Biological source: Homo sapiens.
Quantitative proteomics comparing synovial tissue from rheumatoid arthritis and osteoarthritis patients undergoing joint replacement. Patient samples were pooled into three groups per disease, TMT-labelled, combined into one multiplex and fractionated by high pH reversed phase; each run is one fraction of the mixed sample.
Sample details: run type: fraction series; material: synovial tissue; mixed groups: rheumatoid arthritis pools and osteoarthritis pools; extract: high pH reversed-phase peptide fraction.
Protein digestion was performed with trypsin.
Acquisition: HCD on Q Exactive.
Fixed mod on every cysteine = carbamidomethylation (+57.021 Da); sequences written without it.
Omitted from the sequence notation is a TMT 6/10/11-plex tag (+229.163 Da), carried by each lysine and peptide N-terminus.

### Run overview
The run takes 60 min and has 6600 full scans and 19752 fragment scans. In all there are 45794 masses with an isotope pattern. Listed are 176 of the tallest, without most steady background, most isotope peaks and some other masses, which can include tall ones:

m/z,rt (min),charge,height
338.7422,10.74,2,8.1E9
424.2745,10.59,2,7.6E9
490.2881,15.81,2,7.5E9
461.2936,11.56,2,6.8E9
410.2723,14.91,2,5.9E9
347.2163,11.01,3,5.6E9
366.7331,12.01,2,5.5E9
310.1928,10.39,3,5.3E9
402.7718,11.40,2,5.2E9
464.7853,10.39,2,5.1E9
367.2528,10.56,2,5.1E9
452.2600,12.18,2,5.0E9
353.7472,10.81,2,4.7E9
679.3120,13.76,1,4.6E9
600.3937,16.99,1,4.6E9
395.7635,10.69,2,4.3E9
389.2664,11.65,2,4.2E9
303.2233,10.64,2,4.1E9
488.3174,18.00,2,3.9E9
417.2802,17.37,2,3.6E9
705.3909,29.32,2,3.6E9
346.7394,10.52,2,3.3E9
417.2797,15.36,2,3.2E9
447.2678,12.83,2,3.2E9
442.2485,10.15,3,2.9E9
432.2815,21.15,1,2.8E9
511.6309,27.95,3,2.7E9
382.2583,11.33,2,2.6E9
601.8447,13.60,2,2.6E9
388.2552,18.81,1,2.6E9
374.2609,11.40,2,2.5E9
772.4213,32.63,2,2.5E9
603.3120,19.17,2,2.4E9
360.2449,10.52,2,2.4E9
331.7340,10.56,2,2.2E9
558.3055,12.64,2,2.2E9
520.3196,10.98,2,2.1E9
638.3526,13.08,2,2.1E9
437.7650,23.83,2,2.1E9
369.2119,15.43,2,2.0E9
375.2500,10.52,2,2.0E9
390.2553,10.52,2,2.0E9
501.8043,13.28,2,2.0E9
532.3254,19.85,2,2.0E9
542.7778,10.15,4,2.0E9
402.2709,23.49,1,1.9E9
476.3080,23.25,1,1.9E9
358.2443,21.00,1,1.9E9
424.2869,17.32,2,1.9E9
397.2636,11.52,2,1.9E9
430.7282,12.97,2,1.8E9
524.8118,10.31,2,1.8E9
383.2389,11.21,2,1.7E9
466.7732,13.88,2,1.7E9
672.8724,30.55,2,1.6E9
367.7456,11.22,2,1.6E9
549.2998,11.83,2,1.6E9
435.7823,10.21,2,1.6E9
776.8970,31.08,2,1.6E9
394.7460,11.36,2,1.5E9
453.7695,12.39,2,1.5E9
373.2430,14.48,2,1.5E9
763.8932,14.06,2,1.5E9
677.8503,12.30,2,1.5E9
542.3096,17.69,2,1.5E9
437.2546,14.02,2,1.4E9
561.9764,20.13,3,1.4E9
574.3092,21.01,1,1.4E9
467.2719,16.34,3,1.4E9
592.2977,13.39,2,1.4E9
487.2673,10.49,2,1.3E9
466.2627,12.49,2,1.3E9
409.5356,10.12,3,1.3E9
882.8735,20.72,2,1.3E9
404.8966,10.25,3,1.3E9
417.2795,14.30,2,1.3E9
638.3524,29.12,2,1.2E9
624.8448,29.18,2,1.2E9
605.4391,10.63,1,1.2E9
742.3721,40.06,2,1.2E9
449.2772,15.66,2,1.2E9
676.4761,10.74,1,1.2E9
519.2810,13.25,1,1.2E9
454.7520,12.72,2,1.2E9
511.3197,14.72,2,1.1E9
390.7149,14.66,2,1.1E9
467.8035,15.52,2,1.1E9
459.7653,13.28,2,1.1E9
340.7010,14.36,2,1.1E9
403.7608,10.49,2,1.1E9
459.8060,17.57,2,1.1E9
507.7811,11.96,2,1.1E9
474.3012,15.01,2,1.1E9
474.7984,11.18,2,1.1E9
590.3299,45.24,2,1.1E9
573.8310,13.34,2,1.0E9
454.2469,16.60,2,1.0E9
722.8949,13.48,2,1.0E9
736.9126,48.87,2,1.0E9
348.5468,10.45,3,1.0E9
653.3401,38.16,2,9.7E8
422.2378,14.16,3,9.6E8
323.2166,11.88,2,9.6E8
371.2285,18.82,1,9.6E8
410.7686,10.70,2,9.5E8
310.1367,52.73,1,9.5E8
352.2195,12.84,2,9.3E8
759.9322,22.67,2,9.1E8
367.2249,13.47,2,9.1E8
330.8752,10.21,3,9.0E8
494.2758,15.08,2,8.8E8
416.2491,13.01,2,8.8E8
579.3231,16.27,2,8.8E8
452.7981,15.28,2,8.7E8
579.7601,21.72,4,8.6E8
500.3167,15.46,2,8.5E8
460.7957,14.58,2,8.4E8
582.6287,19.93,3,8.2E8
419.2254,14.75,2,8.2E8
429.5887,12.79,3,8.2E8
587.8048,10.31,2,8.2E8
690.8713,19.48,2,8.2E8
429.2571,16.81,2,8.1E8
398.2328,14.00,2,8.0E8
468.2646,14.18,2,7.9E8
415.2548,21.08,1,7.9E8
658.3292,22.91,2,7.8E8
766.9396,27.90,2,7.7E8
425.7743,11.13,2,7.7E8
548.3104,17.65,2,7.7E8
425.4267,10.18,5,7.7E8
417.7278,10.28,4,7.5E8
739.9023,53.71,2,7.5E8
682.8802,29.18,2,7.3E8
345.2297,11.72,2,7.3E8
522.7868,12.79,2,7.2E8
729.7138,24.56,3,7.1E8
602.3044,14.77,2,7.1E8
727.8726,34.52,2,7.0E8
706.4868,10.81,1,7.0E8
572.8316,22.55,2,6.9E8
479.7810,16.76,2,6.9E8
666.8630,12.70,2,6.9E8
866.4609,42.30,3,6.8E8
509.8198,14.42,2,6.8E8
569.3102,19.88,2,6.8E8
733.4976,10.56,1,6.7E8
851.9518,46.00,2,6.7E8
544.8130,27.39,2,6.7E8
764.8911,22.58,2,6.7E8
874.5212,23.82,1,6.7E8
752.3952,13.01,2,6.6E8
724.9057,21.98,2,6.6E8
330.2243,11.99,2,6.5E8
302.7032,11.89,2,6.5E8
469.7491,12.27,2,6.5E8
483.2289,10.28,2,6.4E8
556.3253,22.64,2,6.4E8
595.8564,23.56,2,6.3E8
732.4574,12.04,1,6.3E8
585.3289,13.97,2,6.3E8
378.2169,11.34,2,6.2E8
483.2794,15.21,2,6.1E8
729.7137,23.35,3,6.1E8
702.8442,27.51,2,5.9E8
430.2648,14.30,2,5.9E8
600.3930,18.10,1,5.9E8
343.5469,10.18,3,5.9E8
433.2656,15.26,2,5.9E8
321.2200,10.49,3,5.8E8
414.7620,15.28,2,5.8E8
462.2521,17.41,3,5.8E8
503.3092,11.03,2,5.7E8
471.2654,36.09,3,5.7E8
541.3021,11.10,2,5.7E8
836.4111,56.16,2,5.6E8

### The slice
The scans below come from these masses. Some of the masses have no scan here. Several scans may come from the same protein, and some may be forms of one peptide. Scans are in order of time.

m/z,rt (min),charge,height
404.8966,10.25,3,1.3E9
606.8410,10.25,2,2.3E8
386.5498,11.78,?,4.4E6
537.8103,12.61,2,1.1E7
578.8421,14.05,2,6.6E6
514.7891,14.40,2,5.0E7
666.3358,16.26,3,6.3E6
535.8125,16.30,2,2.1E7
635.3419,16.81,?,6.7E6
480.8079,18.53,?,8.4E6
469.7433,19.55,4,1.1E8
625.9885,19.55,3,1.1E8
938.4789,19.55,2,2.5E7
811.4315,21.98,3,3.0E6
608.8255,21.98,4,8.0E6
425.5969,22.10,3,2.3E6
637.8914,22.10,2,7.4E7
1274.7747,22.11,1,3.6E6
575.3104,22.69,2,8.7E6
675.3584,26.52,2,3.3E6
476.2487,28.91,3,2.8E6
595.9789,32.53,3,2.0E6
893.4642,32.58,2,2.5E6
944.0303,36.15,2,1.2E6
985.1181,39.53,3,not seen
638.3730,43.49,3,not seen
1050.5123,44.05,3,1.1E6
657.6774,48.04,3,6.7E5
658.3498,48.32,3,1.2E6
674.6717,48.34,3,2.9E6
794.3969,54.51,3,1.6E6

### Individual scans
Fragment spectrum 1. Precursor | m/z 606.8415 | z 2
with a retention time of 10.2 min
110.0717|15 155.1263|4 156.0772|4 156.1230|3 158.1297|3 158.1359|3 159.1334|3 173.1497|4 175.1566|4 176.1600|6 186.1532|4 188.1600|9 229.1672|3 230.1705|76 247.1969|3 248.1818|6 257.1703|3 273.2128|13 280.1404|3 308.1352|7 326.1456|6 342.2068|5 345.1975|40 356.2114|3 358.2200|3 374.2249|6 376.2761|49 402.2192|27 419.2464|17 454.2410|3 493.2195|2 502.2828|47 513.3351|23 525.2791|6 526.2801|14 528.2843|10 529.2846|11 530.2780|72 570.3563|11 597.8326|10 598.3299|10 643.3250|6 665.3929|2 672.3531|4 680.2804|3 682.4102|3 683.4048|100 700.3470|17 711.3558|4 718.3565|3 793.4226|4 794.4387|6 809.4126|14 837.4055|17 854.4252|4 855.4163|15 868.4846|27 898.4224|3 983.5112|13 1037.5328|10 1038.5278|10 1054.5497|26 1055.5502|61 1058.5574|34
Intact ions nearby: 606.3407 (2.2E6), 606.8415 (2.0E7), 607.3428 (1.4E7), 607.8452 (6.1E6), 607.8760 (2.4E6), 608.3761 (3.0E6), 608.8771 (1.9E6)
Annotated peaks: 376.2761: y1; 513.3351: y2; 570.3563: y3; 683.4048: y4; 342.2068: y4^2; 868.4846: y6; 345.1975: b1; 402.2192: b2; 530.2780: b3; 643.3250: b4; 700.3470: b5; 837.4055: b6; 665.3929: y4-H2O; 794.4387: y5-NH3; 374.2249: a2; 502.2828: a3; 672.3531: a5; 809.4126: a6; 597.8326: p-H2O^2; 598.3299: p-NH3^2; 308.1352: int. P[Oxidation]GH; 110.0717: H immonium; 230.1705: tag ion
Assignment: DGQP[Oxidation]GHK
Est. probability: 90%
Source protein: Collagen alpha-2(I) chain (COL1A2, P08123)

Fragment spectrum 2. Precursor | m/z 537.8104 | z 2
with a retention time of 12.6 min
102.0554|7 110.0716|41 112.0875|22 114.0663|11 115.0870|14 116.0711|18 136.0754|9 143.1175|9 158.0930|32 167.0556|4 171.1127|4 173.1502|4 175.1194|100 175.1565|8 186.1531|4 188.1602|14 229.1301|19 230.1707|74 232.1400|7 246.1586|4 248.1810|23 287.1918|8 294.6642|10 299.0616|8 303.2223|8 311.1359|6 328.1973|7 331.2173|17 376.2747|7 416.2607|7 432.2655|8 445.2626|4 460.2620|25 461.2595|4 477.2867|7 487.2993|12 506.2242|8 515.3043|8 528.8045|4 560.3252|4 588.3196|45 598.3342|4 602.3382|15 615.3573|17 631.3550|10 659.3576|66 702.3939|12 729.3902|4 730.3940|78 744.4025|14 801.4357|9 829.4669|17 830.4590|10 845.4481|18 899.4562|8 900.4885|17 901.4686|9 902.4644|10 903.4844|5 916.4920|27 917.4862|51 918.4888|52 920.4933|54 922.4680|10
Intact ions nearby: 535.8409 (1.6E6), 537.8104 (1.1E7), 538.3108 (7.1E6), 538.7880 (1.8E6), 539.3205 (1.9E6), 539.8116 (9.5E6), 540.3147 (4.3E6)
Annotated peaks: 175.1194: y1; 246.1586: y2; 416.2607: y4; 487.2993: y5; 615.3573: y6; 744.4025: y7; 331.2173: b1; 460.2620: b2; 588.3196: b3; 659.3576: b4; 730.3940: b5; 829.4669: b6; 900.4885: b7; 158.0930: y1-NH3; 229.1301: y2-NH3; 328.1973: y3-NH3; 598.3342: y6-NH3; 303.2223: a1; 432.2655: a2; 560.3252: a3; 528.8045: p-H2O^2; 143.1175: int. AV-CO; 171.1127: int. AV; 102.0554: E immonium; 112.0875: R-NH3 immonium; 230.1707: tag ion
Assignment: TEQAAVAR
Est. probability: 99%
Source protein: Coagulation factor XII (F12, P00748)

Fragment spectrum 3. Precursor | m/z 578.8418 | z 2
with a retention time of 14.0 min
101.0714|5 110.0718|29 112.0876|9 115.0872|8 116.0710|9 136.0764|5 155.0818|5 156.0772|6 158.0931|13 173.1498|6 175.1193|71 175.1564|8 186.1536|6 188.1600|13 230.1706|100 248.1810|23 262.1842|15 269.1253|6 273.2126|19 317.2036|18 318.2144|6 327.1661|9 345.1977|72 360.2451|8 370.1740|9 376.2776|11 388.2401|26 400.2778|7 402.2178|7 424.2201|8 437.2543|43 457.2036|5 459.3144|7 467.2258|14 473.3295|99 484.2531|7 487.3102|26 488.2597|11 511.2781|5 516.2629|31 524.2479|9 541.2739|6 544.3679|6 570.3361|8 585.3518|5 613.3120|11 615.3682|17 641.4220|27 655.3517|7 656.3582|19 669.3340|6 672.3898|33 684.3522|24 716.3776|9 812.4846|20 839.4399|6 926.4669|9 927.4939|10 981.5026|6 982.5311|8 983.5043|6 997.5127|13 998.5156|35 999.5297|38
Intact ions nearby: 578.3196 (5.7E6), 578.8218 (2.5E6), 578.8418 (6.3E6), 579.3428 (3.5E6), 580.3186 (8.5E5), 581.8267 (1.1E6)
Annotated peaks: 376.2776: y1; 473.3295: y2; 544.3679: y3; 641.4220: y4; 812.4846: y6; 345.1977: b1; 402.2178: b2; 516.2629: b3; 613.3120: b4; 684.3522: b5; 317.2036: a1; 656.3582: a5; 269.1253: int. GNP; 230.1706: tag ion
Assignment: N[Deamidated]GNPAPK
Est. probability: 99%
Source protein: Basal cell adhesion molecule (BCAM, P50895)

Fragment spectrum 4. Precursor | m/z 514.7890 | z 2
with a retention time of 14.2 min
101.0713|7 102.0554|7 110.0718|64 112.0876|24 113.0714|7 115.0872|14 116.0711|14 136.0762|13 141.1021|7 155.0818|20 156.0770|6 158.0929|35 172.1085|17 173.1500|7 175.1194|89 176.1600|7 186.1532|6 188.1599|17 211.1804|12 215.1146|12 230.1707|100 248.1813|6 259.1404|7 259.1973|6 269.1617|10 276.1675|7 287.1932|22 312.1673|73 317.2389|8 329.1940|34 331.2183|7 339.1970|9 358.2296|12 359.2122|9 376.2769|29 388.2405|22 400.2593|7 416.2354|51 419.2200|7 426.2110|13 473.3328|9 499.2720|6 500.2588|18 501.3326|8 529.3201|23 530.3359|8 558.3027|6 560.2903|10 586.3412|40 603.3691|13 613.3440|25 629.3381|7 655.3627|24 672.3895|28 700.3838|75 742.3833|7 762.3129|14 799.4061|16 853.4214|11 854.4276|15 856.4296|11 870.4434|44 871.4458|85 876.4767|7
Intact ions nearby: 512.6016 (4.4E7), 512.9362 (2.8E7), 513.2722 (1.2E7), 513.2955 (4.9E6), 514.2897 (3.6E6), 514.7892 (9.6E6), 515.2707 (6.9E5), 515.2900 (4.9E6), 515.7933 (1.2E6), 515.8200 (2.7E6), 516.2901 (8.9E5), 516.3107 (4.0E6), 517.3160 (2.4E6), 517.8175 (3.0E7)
Annotated peaks: 175.1194: y1; 329.1940: y3; 500.2588: y5; 613.3440: y6; 742.3833: y7; 287.1932: b1; 416.2354: b2; 529.3201: b3; 586.3412: b4; 700.3838: b5; 158.0929: y1-NH3; 215.1146: y2-NH3; 312.1673: y3-NH3; 426.2110: y4-NH3; 259.1973: a1; 388.2405: a2; 672.3895: a5; 155.0818: int. PG; 102.0554: E immonium; 112.0876: R-NH3 immonium; 230.1707: tag ion
Assignment: GEIGNPGR
Est. probability: 99%
Source protein: Collagen alpha-2(I) chain (COL1A2, P08123)

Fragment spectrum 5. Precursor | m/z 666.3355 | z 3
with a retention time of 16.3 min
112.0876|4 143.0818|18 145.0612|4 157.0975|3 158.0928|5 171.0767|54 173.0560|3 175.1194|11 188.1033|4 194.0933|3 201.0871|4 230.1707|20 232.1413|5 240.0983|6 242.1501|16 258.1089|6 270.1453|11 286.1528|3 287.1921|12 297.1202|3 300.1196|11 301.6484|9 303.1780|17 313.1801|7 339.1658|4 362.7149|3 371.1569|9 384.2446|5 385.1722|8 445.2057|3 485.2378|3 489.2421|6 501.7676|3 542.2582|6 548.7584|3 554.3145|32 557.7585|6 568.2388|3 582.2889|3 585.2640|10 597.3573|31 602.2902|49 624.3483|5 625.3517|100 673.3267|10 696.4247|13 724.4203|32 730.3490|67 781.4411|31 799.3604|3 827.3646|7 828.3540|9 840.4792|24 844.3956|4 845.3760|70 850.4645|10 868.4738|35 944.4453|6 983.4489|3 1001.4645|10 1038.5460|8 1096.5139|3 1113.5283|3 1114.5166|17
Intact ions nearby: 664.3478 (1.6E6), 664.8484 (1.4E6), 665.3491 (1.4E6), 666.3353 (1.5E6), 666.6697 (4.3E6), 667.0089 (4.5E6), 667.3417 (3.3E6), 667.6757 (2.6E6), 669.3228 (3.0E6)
Annotated peaks: -
Assignment: unassigned

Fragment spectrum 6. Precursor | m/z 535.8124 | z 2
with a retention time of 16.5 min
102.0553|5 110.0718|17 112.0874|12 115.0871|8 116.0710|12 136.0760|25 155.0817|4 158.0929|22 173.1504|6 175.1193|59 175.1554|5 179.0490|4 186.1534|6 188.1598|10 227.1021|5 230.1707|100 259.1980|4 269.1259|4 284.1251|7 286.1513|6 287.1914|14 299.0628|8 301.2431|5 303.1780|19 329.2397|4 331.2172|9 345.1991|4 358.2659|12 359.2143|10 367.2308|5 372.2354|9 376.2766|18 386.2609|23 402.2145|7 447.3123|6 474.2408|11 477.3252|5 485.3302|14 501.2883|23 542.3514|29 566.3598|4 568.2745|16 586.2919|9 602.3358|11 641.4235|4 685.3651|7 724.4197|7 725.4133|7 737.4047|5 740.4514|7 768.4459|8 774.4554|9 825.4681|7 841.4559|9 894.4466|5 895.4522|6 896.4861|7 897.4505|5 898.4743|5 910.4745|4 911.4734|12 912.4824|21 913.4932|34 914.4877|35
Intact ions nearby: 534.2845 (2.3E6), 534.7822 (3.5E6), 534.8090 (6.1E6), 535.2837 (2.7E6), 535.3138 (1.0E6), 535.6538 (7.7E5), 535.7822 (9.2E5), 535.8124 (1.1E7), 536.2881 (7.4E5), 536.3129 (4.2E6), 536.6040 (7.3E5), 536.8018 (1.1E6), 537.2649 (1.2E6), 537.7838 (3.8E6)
Annotated peaks: 175.1193: y1; 303.1780: y3; 586.2919: y6; 685.3651: y7; 287.1914: b1; 386.2609: b2; 485.3302: b3; 542.3514: b4; 768.4459: b6; 825.4681: b7; 158.0929: y1-NH3; 286.1513: y3-NH3; 259.1980: a1; 358.2659: a2; 740.4514: a6; 284.1251: int. GPQ[Deamidated]; 112.0874: R-NH3 immonium; 230.1707: tag ion
Assignment: GVVGPQ[Deamidated]GAR
Est. probability: 98%
Source protein: Collagen alpha-2(I) chain (COL1A2, P08123)

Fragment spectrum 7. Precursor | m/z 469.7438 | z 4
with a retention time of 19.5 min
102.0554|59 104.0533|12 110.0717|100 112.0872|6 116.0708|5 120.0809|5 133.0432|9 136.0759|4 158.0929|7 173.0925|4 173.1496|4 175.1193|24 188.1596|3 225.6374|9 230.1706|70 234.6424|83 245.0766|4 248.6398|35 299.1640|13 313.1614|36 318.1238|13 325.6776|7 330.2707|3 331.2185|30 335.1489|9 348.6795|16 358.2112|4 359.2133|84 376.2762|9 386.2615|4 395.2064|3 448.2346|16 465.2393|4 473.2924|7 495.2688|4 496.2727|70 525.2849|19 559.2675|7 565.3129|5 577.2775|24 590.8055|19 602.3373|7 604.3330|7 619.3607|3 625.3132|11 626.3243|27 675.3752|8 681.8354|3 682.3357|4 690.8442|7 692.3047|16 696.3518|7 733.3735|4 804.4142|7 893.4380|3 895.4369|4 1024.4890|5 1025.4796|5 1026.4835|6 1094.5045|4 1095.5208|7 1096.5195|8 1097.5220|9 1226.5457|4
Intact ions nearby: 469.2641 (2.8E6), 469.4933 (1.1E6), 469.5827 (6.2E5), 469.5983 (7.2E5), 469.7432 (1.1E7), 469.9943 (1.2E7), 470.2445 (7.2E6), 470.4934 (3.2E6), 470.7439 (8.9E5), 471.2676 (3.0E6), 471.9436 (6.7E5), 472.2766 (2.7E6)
Annotated peaks: 175.1193: y1; 335.1489: y2; 448.2346: y3; 577.2775: y4; 692.3047: y5; 525.2849: y6^2; 590.8055: y7^2; 626.3243: y8^2; 690.8442: y9^2; 359.2133: b1; 496.2727: b2; 248.6398: b2^2; 625.3132: b3; 313.1614: b3^2; 696.3518: b4; 348.6795: b4^2; 158.0929: y1-NH3; 318.1238: y2-NH3; 559.2675: y4-H2O; 681.8354: y9-H2O^2; 682.3357: y9-NH3^2; 331.2185: a1; 465.2393: p-H2O^4; 245.0766: int. DE; 473.2924: int. KD; 602.3373: int. KDE; 604.3330: int. MKD; 675.3752: int. AMKD; 733.3735: int. MKDE; 102.0554: E immonium; 104.0533: M immonium; 110.0717: H immonium; 112.0872: R-NH3 immonium; 133.0432: C(cam) immonium; 230.1706: tag ion
Assignment: EHEAMKDELCR
Est. probability: 99%
Source protein: Microfibrillar-associated protein 5 (MFAP5, Q13361)

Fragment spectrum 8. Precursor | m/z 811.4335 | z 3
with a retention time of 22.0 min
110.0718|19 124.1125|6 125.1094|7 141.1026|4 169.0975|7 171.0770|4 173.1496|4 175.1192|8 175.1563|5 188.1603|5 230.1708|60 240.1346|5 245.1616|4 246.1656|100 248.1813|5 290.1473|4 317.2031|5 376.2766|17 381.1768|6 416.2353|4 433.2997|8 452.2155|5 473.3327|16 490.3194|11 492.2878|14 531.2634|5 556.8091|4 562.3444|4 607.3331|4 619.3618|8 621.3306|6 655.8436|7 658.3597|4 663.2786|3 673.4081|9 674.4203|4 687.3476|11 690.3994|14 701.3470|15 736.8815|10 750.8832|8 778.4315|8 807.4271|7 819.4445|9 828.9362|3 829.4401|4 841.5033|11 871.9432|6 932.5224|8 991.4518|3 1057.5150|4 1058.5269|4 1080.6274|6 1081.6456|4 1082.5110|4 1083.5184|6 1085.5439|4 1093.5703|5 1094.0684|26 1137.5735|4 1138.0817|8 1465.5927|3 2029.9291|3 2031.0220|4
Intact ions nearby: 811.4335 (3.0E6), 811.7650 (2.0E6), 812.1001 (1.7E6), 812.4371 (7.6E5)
Annotated peaks: 376.2766: y1; 490.3194: y2; 619.3618: y3; 690.3994: y4; 819.4445: y5; 932.5224: y6; 317.2031: b1; 492.2878: b5^2; 556.8091: b6^2; 621.3306: b7^2; 701.3470: b8^2; 750.8832: b9^2; 807.4271: b10^2; 871.9432: b11^2; 110.0718: H immonium; 230.1708: tag ion
Assignment: SHGKDEECVLEAENK
Est. probability: 99%
Source protein: B-cell receptor-associated protein 29 (BCAP29, Q9UHQ4)

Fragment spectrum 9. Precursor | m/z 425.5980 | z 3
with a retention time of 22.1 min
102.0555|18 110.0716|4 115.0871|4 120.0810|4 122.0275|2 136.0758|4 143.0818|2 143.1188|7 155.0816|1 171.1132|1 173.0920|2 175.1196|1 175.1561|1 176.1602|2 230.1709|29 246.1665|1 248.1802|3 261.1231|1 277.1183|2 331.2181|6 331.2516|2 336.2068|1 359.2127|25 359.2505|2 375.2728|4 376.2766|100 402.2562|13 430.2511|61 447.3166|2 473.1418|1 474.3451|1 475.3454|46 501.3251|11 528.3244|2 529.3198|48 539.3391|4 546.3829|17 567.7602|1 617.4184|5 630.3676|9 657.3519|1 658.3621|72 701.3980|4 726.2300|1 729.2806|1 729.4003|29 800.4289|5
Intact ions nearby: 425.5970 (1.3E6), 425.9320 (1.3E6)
Annotated peaks: 376.2766: y1; 475.3454: y2; 546.3829: y3; 617.4184: y4; 359.2127: b1; 430.2511: b2; 529.3198: b3; 658.3621: b4; 729.4003: b5; 359.2505: y1-NH3; 331.2181: a1; 402.2562: a2; 501.3251: a3; 630.3676: a4; 115.0871: int. AA-CO; 143.0818: int. AA; 143.1188: int. AV-CO; 171.1132: int. AV; 102.0555: E immonium; 230.1709: tag ion
Assignment: EAVEAAVK
Est. probability: 99%
Source protein: Nicotinamide N-methyltransferase (NNMT, P40261)

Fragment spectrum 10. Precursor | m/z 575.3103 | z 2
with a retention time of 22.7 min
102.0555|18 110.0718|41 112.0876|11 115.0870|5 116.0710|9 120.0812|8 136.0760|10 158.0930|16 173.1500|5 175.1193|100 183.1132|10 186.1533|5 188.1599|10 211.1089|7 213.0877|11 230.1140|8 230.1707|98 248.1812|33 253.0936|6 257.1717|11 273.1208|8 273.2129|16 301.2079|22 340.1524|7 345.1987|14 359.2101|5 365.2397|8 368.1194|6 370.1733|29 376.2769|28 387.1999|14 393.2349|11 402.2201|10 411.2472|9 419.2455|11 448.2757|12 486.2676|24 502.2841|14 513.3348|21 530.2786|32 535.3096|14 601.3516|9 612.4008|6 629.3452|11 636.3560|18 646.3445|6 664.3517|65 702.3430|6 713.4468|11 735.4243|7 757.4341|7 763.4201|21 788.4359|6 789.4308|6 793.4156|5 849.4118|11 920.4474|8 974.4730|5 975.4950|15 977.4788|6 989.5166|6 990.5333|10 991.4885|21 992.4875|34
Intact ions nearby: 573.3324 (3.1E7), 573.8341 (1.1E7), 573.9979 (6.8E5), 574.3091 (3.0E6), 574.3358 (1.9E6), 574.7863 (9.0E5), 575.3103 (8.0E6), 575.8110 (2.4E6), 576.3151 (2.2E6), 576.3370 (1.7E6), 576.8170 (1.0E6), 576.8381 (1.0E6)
Annotated peaks: 175.1193: y1; 387.1999: y3; 486.2676: y4; 702.3430: y6; 849.4118: y7; 301.2079: b1; 448.2757: b2; 535.3096: b3; 664.3517: b4; 763.4201: b5; 975.4950: b7; 158.0930: y1-NH3; 273.1208: y2-NH3; 370.1733: y3-NH3; 646.3445: b4-H2O; 273.2129: a1; 636.3560: a4; 735.4243: a5; 102.0555: E immonium; 112.0876: R-NH3 immonium; 120.0812: F immonium; 230.1707: tag ion
Assignment: AFSEVPDR
Est. probability: 99%
Source protein: Transmembrane protein 119 (TMEM119, Q4V9L6)

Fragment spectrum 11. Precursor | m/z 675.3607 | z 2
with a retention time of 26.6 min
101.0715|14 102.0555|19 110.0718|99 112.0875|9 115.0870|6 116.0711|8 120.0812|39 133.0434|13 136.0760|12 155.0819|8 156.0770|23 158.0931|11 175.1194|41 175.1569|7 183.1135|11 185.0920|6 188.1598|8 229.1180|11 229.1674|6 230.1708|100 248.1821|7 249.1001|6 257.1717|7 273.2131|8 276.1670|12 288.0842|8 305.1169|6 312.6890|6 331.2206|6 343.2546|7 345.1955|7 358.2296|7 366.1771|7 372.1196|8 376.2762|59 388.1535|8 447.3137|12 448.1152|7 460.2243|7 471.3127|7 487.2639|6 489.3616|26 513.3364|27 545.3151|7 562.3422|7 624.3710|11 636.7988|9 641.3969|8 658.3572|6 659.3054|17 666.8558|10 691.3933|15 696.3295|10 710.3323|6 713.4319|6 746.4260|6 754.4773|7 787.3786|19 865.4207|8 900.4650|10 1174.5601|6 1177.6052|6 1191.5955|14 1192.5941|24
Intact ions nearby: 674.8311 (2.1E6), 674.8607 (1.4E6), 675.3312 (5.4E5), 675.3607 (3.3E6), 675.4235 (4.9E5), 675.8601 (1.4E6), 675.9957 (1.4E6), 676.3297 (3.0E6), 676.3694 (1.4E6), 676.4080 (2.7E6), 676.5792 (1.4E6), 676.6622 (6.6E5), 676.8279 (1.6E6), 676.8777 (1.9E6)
Annotated peaks: 175.1194: y1; 691.3933: y5; 787.3786: b5; 900.4650: b6; 158.0931: y1-NH3; 273.2131: a1; 101.0715: Q immonium; 102.0555: E immonium; 112.0875: R-NH3 immonium; 120.0812: F immonium; 230.1708: tag ion
Assignment: ANEDQLFQR
Est. probability: 65%
Lower-ranked matches: LQLEACETR at M+1 10%; none of these 25%
Different peptides fit this precursor.
Source protein: Calcium homeostasis modulator protein 2 (CALHM2, Q9HA72), if the peptide is right

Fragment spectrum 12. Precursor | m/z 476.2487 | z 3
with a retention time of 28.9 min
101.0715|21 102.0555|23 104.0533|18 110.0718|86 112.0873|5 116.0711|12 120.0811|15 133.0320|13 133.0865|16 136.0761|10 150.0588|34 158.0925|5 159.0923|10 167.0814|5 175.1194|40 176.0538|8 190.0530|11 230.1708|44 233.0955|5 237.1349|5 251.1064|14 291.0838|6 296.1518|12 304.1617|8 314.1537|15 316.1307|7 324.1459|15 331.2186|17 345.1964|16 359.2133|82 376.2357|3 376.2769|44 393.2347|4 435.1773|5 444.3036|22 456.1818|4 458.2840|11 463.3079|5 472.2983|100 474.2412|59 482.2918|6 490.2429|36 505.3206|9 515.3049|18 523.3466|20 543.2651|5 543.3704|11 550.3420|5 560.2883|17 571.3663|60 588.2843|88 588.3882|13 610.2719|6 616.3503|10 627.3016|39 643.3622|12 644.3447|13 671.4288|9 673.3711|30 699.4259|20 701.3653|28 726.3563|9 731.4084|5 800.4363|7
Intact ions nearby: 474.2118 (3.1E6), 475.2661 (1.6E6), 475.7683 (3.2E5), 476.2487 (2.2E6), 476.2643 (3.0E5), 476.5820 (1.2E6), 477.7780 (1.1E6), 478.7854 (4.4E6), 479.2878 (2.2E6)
Annotated peaks: 175.1194: y1; 304.1617: y2; 490.2429: y3; 627.3016: y4; 314.1537: y4^2; 359.2133: b1; 474.2412: b2; 588.2843: b3; 701.3653: b4; 800.4363: b5; 158.0925: y1-NH3; 610.2719: y4-NH3; 331.2186: a1; 560.2883: a3; 673.3711: a4; 237.1349: int. VH; 296.1518: int. HW-CO; 316.1307: int. WE; 324.1459: int. HW; 102.0555: E immonium; 110.0718: H immonium; 112.0873: R-NH3 immonium; 159.0923: W immonium; 230.1708: tag ion
Assignment: EDNLVHWER
Est. probability: 99%
Source protein: Pregnancy zone protein (PZP, P20742)

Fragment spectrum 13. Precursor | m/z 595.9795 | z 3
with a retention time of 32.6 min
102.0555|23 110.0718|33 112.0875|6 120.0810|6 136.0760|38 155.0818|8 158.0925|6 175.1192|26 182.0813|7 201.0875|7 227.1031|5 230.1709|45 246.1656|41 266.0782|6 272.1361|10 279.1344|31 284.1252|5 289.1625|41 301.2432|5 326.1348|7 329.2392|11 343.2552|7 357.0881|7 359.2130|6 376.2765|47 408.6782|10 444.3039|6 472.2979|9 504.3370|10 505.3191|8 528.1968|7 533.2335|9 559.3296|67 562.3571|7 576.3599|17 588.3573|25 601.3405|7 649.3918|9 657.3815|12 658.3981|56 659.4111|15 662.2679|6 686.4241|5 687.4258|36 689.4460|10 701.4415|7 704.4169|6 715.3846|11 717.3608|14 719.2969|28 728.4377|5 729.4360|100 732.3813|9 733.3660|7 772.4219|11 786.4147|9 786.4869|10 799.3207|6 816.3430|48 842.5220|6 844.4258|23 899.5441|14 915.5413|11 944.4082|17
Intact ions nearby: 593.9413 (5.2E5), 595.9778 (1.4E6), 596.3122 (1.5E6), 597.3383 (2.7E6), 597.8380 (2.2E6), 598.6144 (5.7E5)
Annotated peaks: 175.1192: y1; 289.1625: y2; 533.2335: y4; 719.2969: y6; 816.3430: y7; 408.6782: y7^2; 944.4082: y9; 343.2552: b1; 444.3039: b2; 559.3296: b3; 658.3981: b4; 729.4360: b5; 842.5220: b6; 899.5441: b7; 158.0925: y1-NH3; 272.1361: y2-NH3; 799.3207: y7-NH3; 701.4415: a5; 155.0818: int. PG; 284.1252: int. PGE; 528.1968: int. PGEED; 102.0555: E immonium; 112.0875: R-NH3 immonium; 230.1709: tag ion
Assignment: LTDVAIGAPGEEDNR
Est. probability: 99%
Source protein: Integrin alpha-M (ITGAM, P11215)

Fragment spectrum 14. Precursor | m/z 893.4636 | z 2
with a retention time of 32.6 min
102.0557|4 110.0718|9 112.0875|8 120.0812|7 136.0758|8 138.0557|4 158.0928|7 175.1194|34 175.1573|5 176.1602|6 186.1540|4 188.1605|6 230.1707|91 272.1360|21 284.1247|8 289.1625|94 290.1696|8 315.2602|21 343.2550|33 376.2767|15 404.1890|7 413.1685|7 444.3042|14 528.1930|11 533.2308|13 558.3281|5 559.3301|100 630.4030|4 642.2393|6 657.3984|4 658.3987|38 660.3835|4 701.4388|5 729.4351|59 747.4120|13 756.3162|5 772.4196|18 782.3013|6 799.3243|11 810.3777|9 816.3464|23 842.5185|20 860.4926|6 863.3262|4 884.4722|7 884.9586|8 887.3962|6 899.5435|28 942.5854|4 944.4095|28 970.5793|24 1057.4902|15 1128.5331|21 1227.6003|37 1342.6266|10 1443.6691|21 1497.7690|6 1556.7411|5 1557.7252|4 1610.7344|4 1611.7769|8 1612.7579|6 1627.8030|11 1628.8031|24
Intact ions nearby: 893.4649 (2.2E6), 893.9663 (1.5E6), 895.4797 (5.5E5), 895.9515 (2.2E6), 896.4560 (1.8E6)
The same neutral mass as scan 13, at another charge and at about the same time. Recurring here: scan 13's b5, b6, b7, y1, y2, y4, y7 and y9.
Annotated peaks: 175.1194: y1; 289.1625: y2; 404.1890: y3; 533.2308: y4; 816.3464: y7; 887.3962: y8; 944.4095: y9; 1057.4902: y10; 1128.5331: y11; 1227.6003: y12; 1342.6266: y13; 1443.6691: y14; 343.2550: b1; 444.3042: b2; 559.3301: b3; 658.3987: b4; 729.4351: b5; 842.5185: b6; 899.5435: b7; 970.5793: b8; 1497.7690: b13; 158.0928: y1-NH3; 272.1360: y2-NH3; 799.3243: y7-NH3; 315.2602: a1; 630.4030: a4; 701.4388: a5; 942.5854: a8; 884.9586: p-NH3^2; 284.1247: int. PGE; 413.1685: int. PGEE; 528.1930: int. PGEED; 642.2393: int. PGEEDN; 102.0557: E immonium; 112.0875: R-NH3 immonium; 230.1707: tag ion
Assignment: LTDVAIGAPGEEDNR
Est. probability: 99%
Source protein: Integrin alpha-M (ITGAM, P11215)

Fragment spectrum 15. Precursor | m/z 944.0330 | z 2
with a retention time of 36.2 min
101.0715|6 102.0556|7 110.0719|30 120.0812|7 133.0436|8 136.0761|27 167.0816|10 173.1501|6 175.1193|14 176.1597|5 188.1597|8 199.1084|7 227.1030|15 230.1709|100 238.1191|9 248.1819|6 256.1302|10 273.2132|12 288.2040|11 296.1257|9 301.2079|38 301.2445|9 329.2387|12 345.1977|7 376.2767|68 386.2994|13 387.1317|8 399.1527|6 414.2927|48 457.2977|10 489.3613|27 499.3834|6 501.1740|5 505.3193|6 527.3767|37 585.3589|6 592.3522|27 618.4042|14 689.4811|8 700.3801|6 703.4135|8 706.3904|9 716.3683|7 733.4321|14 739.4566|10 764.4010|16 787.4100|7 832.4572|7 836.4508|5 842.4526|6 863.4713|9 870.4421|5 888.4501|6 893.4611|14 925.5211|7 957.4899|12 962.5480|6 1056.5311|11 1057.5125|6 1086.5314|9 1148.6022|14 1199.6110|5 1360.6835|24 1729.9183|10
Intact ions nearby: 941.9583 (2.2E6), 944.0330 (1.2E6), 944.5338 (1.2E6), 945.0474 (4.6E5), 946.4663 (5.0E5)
Annotated peaks: 376.2767: y1; 505.3193: y2; 592.3522: y3; 764.4010: y5; 863.4713: y6; 1148.6022: y9; 1360.6835: y11; 301.2079: b1; 414.2927: b2; 527.3767: b3; 739.4566: b5; 925.5211: b7; 273.2132: a1; 386.2994: a2; 499.3834: a3; 399.1527: int. PDGE; 102.0556: E immonium; 230.1709: tag ion
Assignment: AILPDGEVVGDSEK
Est. probability: 99%
Source protein: Pregnancy zone protein (PZP, P20742)

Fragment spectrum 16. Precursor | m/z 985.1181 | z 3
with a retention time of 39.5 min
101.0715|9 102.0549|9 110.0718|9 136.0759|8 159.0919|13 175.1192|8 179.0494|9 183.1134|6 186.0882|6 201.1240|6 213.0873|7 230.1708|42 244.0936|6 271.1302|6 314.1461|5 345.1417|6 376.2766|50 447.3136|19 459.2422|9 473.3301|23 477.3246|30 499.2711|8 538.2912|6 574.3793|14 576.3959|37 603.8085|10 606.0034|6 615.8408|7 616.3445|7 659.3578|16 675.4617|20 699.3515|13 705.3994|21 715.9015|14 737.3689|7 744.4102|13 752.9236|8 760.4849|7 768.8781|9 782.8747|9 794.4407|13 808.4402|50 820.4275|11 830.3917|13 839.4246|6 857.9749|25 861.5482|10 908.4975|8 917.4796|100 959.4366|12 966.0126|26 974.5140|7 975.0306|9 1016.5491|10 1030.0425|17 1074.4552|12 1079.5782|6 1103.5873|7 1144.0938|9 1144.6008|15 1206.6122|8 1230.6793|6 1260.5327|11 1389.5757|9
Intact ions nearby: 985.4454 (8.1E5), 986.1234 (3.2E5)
Annotated peaks: 376.2766: y1; 477.3246: y2; 576.3959: y3; 675.4617: y4; 861.5482: y5; 499.2711: b3; 699.3515: b5; 830.3917: b6; 959.4366: b7; 1074.4552: b8; 1260.5327: b10; 1389.5757: b11; 102.0549: E immonium; 159.0919: W immonium; 230.1708: tag ion
Assignment: GPDEAMEDGEEGSDDEAEWVVTK
Est. probability: 99%
Source protein: EH domain-containing protein 2 (EHD2, Q9NZN4)

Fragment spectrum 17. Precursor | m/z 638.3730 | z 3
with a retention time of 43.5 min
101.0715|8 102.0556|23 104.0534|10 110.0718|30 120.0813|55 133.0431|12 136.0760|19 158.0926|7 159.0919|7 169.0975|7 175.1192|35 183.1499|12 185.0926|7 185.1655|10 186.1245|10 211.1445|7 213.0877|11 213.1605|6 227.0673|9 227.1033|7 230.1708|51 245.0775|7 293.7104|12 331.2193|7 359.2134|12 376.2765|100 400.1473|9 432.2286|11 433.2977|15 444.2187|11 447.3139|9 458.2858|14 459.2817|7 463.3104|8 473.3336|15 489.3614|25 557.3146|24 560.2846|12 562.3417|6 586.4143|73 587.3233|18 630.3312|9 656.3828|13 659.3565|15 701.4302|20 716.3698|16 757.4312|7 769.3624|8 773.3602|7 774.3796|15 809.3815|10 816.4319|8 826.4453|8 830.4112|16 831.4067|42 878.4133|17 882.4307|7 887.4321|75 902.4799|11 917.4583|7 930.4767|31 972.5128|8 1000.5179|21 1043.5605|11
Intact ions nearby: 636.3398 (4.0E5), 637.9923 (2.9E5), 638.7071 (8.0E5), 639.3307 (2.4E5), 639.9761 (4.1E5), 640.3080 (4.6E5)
Annotated peaks: 376.2765: y1; 489.3614: y2; 586.4143: y3; 293.7104: y3^2; 359.2134: b1; 458.2858: b2; 587.3233: b3; 716.3698: b4; 830.4112: b5; 887.4321: b6; 1000.5179: b7; 331.2193: a1; 102.0556: E immonium; 230.1708: tag ion
Assignment: EVEENGIVLDPLK
Est. probability: 99%
Source protein: Ceramide transfer protein (CERT1, Q9Y5P4)

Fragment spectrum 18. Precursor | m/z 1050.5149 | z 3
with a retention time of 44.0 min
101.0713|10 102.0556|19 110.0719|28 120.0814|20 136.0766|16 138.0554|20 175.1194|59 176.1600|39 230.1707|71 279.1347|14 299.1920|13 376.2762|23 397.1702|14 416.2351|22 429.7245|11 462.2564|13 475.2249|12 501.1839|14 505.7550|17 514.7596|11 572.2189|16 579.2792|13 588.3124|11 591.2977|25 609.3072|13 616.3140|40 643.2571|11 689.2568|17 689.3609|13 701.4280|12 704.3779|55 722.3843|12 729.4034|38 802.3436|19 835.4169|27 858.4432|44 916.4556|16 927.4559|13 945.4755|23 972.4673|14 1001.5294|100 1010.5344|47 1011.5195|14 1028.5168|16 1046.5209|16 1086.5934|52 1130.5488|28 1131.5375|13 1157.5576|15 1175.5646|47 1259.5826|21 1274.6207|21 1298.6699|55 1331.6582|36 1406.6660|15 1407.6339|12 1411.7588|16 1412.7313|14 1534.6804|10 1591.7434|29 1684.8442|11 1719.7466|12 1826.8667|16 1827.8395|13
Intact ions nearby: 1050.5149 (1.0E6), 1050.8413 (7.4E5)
Annotated peaks: 175.1194: y1; 704.3779: y6; 835.4169: y7; 972.4673: y8; 1130.5488: y10; 1259.5826: y11; 1406.6660: y12; 1534.6804: y14; 1591.7434: y15; 616.3140: b3; 729.4034: b4; 858.4432: b5; 945.4755: b6; 1046.5209: b7; 1175.5646: b8; 1274.6207: b9; 1331.6582: b10; 927.4559: b6-H2O; 1028.5168: b7-H2O; 1157.5576: b8-H2O; 1412.7313: b11-H2O; 588.3124: a3; 101.0713: Q immonium; 102.0556: E immonium; 110.0719: H immonium; 120.0814: F immonium; 230.1707: tag ion
Assignment: QEELESTEVGVQGGAFEGTHMGPFVER
Est. probability: 90%
Source protein: EH domain-containing protein 2 (EHD2, Q9NZN4)

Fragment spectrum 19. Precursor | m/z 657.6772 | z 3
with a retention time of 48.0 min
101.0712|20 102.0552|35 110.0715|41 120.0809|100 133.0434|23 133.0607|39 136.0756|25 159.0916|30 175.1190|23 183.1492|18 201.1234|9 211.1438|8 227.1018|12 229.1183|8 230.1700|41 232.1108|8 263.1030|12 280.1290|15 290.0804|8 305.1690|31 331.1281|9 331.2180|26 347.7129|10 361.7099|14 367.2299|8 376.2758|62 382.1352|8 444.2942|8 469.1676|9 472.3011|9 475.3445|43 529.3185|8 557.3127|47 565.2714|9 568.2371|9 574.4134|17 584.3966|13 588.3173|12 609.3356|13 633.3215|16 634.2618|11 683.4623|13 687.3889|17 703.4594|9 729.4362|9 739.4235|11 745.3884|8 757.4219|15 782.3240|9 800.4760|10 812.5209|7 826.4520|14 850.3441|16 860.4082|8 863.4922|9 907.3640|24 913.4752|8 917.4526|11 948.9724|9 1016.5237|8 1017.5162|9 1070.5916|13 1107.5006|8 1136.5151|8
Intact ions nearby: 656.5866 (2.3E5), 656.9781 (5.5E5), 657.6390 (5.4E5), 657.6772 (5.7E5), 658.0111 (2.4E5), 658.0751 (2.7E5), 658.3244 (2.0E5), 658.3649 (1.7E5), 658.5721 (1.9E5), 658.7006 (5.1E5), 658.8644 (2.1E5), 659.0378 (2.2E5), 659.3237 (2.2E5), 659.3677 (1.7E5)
Annotated peaks: 175.1190: y1; 565.2714: y4; 1136.5151: y9; 367.2299: b1; 609.3356: b3; 305.1690: b3^2; 361.7099: b4^2; 101.0712: Q immonium; 102.0552: E immonium; 110.0715: H immonium; 120.0809: F immonium; 230.1700: tag ion
Assignment: HQNILLEVDDFENR
Est. probability: 90%
Source protein: ATP-binding cassette sub-family A member 6 (ABCA6, Q8N139)

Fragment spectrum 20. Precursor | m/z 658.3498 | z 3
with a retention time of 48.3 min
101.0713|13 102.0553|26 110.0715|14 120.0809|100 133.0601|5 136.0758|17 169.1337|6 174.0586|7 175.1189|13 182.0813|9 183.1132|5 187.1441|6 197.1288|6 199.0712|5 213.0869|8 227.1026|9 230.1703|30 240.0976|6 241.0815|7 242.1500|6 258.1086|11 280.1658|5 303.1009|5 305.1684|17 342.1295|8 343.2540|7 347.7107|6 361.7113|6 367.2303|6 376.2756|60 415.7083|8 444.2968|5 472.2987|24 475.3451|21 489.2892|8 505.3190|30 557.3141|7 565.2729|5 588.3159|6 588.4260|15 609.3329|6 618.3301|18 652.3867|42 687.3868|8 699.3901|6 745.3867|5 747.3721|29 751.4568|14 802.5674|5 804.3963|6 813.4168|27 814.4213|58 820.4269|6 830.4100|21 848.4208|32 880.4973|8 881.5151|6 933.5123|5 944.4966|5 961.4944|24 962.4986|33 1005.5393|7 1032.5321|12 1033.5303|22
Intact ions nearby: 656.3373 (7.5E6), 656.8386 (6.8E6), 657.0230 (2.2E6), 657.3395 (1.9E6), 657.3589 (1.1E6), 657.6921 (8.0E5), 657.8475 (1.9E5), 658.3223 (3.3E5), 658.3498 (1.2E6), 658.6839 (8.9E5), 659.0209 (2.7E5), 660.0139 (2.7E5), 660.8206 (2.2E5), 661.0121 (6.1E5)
Annotated peaks: -
Assignment: unknown

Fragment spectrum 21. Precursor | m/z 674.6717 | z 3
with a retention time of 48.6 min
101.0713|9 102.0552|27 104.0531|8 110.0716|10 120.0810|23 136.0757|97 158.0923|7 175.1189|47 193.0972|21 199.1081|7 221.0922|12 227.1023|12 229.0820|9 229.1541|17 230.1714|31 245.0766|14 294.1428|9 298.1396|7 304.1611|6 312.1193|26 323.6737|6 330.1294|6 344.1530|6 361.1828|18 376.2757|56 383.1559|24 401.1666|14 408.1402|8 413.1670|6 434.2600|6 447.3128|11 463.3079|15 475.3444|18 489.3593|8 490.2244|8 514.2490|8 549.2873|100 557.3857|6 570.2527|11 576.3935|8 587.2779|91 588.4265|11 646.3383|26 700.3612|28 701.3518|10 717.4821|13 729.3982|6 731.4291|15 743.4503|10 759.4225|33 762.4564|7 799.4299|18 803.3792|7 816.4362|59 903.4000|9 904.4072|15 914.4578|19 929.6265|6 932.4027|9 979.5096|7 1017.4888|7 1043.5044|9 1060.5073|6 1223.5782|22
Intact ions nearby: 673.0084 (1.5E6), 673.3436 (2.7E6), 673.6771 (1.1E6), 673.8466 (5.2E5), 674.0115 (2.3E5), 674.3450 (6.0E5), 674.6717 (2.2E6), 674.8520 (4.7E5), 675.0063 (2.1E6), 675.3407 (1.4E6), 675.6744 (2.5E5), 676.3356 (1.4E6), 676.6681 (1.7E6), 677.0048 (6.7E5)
Annotated peaks: 175.1189: y1; 361.1828: y3; 490.2244: y4; 587.2779: y5; 294.1428: y5^2; 700.3612: y6; 799.4299: y7; 914.4578: y8; 1043.5044: y9; 434.2600: b2; 549.2873: b3; 646.3383: b4; 759.4225: b5; 979.5096: b7; 1223.5782: b9; 158.0923: y1-NH3; 344.1530: y3-NH3; 570.2527: y5-NH3; 731.4291: a5; 193.0972: int. GY-CO; 199.1081: int. PE-CO; 221.0922: int. GY; 227.1023: int. PE; 245.0766: int. ED; 298.1396: int. PEA; 408.1402: int. YED; 413.1670: int. PEAD; 102.0552: E immonium; 120.0810: F immonium; 136.0757: Y immonium; 230.1714: tag ion
Assignment: FGDPLGYEDVIPEADR
Est. probability: 99%
Source protein: Integrin alpha-M (ITGAM, P11215)

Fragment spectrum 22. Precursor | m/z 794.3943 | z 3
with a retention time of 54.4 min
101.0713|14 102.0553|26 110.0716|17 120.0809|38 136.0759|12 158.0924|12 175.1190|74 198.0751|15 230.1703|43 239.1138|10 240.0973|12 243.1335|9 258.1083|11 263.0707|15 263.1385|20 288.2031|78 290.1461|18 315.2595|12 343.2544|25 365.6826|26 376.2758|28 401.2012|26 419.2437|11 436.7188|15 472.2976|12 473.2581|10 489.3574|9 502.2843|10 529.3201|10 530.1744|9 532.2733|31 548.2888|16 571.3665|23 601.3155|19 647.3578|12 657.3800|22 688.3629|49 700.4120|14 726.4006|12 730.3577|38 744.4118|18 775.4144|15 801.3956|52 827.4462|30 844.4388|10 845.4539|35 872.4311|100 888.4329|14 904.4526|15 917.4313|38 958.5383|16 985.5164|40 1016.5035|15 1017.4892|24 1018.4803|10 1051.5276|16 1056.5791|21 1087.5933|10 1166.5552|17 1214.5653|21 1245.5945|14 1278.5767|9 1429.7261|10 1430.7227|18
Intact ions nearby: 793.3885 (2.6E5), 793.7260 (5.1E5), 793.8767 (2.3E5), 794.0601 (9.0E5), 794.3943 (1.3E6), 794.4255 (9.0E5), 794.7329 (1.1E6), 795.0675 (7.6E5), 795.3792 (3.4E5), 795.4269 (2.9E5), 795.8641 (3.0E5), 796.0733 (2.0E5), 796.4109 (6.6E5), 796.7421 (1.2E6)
Annotated peaks: 175.1190: y1; 288.2031: y2; 419.2437: y3; 548.2888: y4; 647.3578: y5; 775.4144: y6; 904.4526: y7; 1051.5276: y8; 1166.5552: y9; 343.2544: b1; 472.2976: b2; 529.3201: b3; 657.3800: b4; 744.4118: b5; 845.4539: b6; 958.5383: b7; 1087.5933: b8; 158.0924: y1-NH3; 726.4006: b5-H2O; 827.4462: b6-H2O; 315.2595: a1; 101.0713: Q immonium; 102.0553: E immonium; 120.0809: F immonium; 230.1703: tag ion
Assignment: LEGQSTIEQDFEQVEMIR
Est. probability: 90%
Source protein: ATP-binding cassette sub-family A member 6 (ABCA6, Q8N139)

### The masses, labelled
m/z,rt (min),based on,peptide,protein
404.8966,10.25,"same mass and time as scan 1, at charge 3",DGQP[Oxidation]GHK,COL1A2
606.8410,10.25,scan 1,DGQP[Oxidation]GHK,COL1A2
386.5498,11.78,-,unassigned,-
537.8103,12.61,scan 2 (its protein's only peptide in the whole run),TEQAAVAR,F12 (rests on one peptide)
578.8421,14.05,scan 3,N[Deamidated]GNPAPK,BCAM
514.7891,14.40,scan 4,GEIGNPGR,COL1A2
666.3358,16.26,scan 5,unassigned,-
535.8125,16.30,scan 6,GVVGPQ[Deamidated]GAR,COL1A2
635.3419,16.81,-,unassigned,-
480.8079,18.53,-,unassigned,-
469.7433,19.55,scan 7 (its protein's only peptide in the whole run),EHEAMKDELCR,MFAP5 (rests on one peptide)
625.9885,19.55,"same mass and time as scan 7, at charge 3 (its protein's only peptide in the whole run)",EHEAMKDELCR,MFAP5 (rests on one peptide)
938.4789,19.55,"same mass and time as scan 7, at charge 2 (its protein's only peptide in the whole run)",EHEAMKDELCR,MFAP5 (rests on one peptide)
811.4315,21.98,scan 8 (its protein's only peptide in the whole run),SHGKDEECVLEAENK,BCAP29 (rests on one peptide)
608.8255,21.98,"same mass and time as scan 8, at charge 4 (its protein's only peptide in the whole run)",SHGKDEECVLEAENK,BCAP29 (rests on one peptide)
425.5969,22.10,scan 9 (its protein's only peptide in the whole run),EAVEAAVK,NNMT (rests on one peptide)
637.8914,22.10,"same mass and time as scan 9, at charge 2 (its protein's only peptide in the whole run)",EAVEAAVK,NNMT (rests on one peptide)
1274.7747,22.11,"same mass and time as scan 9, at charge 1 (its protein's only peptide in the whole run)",EAVEAAVK,NNMT (rests on one peptide)
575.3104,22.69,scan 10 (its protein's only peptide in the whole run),AFSEVPDR,TMEM119 (rests on one peptide)
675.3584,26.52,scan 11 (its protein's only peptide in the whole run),ANEDQLFQR (uncertain),"CALHM2, if the peptide is right (rests on one peptide)"
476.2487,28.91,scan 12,EDNLVHWER,PZP
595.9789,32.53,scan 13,LTDVAIGAPGEEDNR,ITGAM
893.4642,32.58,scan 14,LTDVAIGAPGEEDNR,ITGAM
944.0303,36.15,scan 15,AILPDGEVVGDSEK,PZP
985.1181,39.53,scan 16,GPDEAMEDGEEGSDDEAEWVVTK,EHD2
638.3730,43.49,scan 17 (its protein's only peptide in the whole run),EVEENGIVLDPLK,CERT1 (rests on one peptide)
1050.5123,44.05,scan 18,QEELESTEVGVQGGAFEGTHMGPFVER,EHD2
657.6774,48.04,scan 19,HQNILLEVDDFENR,ABCA6
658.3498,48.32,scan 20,unassigned,-
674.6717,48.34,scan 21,FGDPLGYEDVIPEADR,ITGAM
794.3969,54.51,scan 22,LEGQSTIEQDFEQVEMIR,ABCA6

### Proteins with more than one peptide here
- Scans 1, 4 and 6: 3 peptides of Collagen alpha-2(I) chain (COL1A2, P08123). These scans cover residues 157-165, 664-671 and 939-945 of its 1366 residues.
- Scans 12 and 15: 2 peptides of Pregnancy zone protein (PZP, P20742). These scans cover residues 540-553 and 1183-1191 of its 1482 residues.
- Scans 13, 14 and 21: 2 peptides of Integrin alpha-M (ITGAM, P11215). These scans cover residues 262-277 and 535-549 of its 1152 residues.
- Scans 16 and 18: 2 peptides of EH domain-containing protein 2 (EHD2, Q9NZN4). These scans cover residues 399-448 of its 543 residues.
- Scans 19 and 22: 2 peptides of ATP-binding cassette sub-family A member 6 (ABCA6, Q8N139). These scans cover residues 788-805 and 926-939 of its 1617 residues.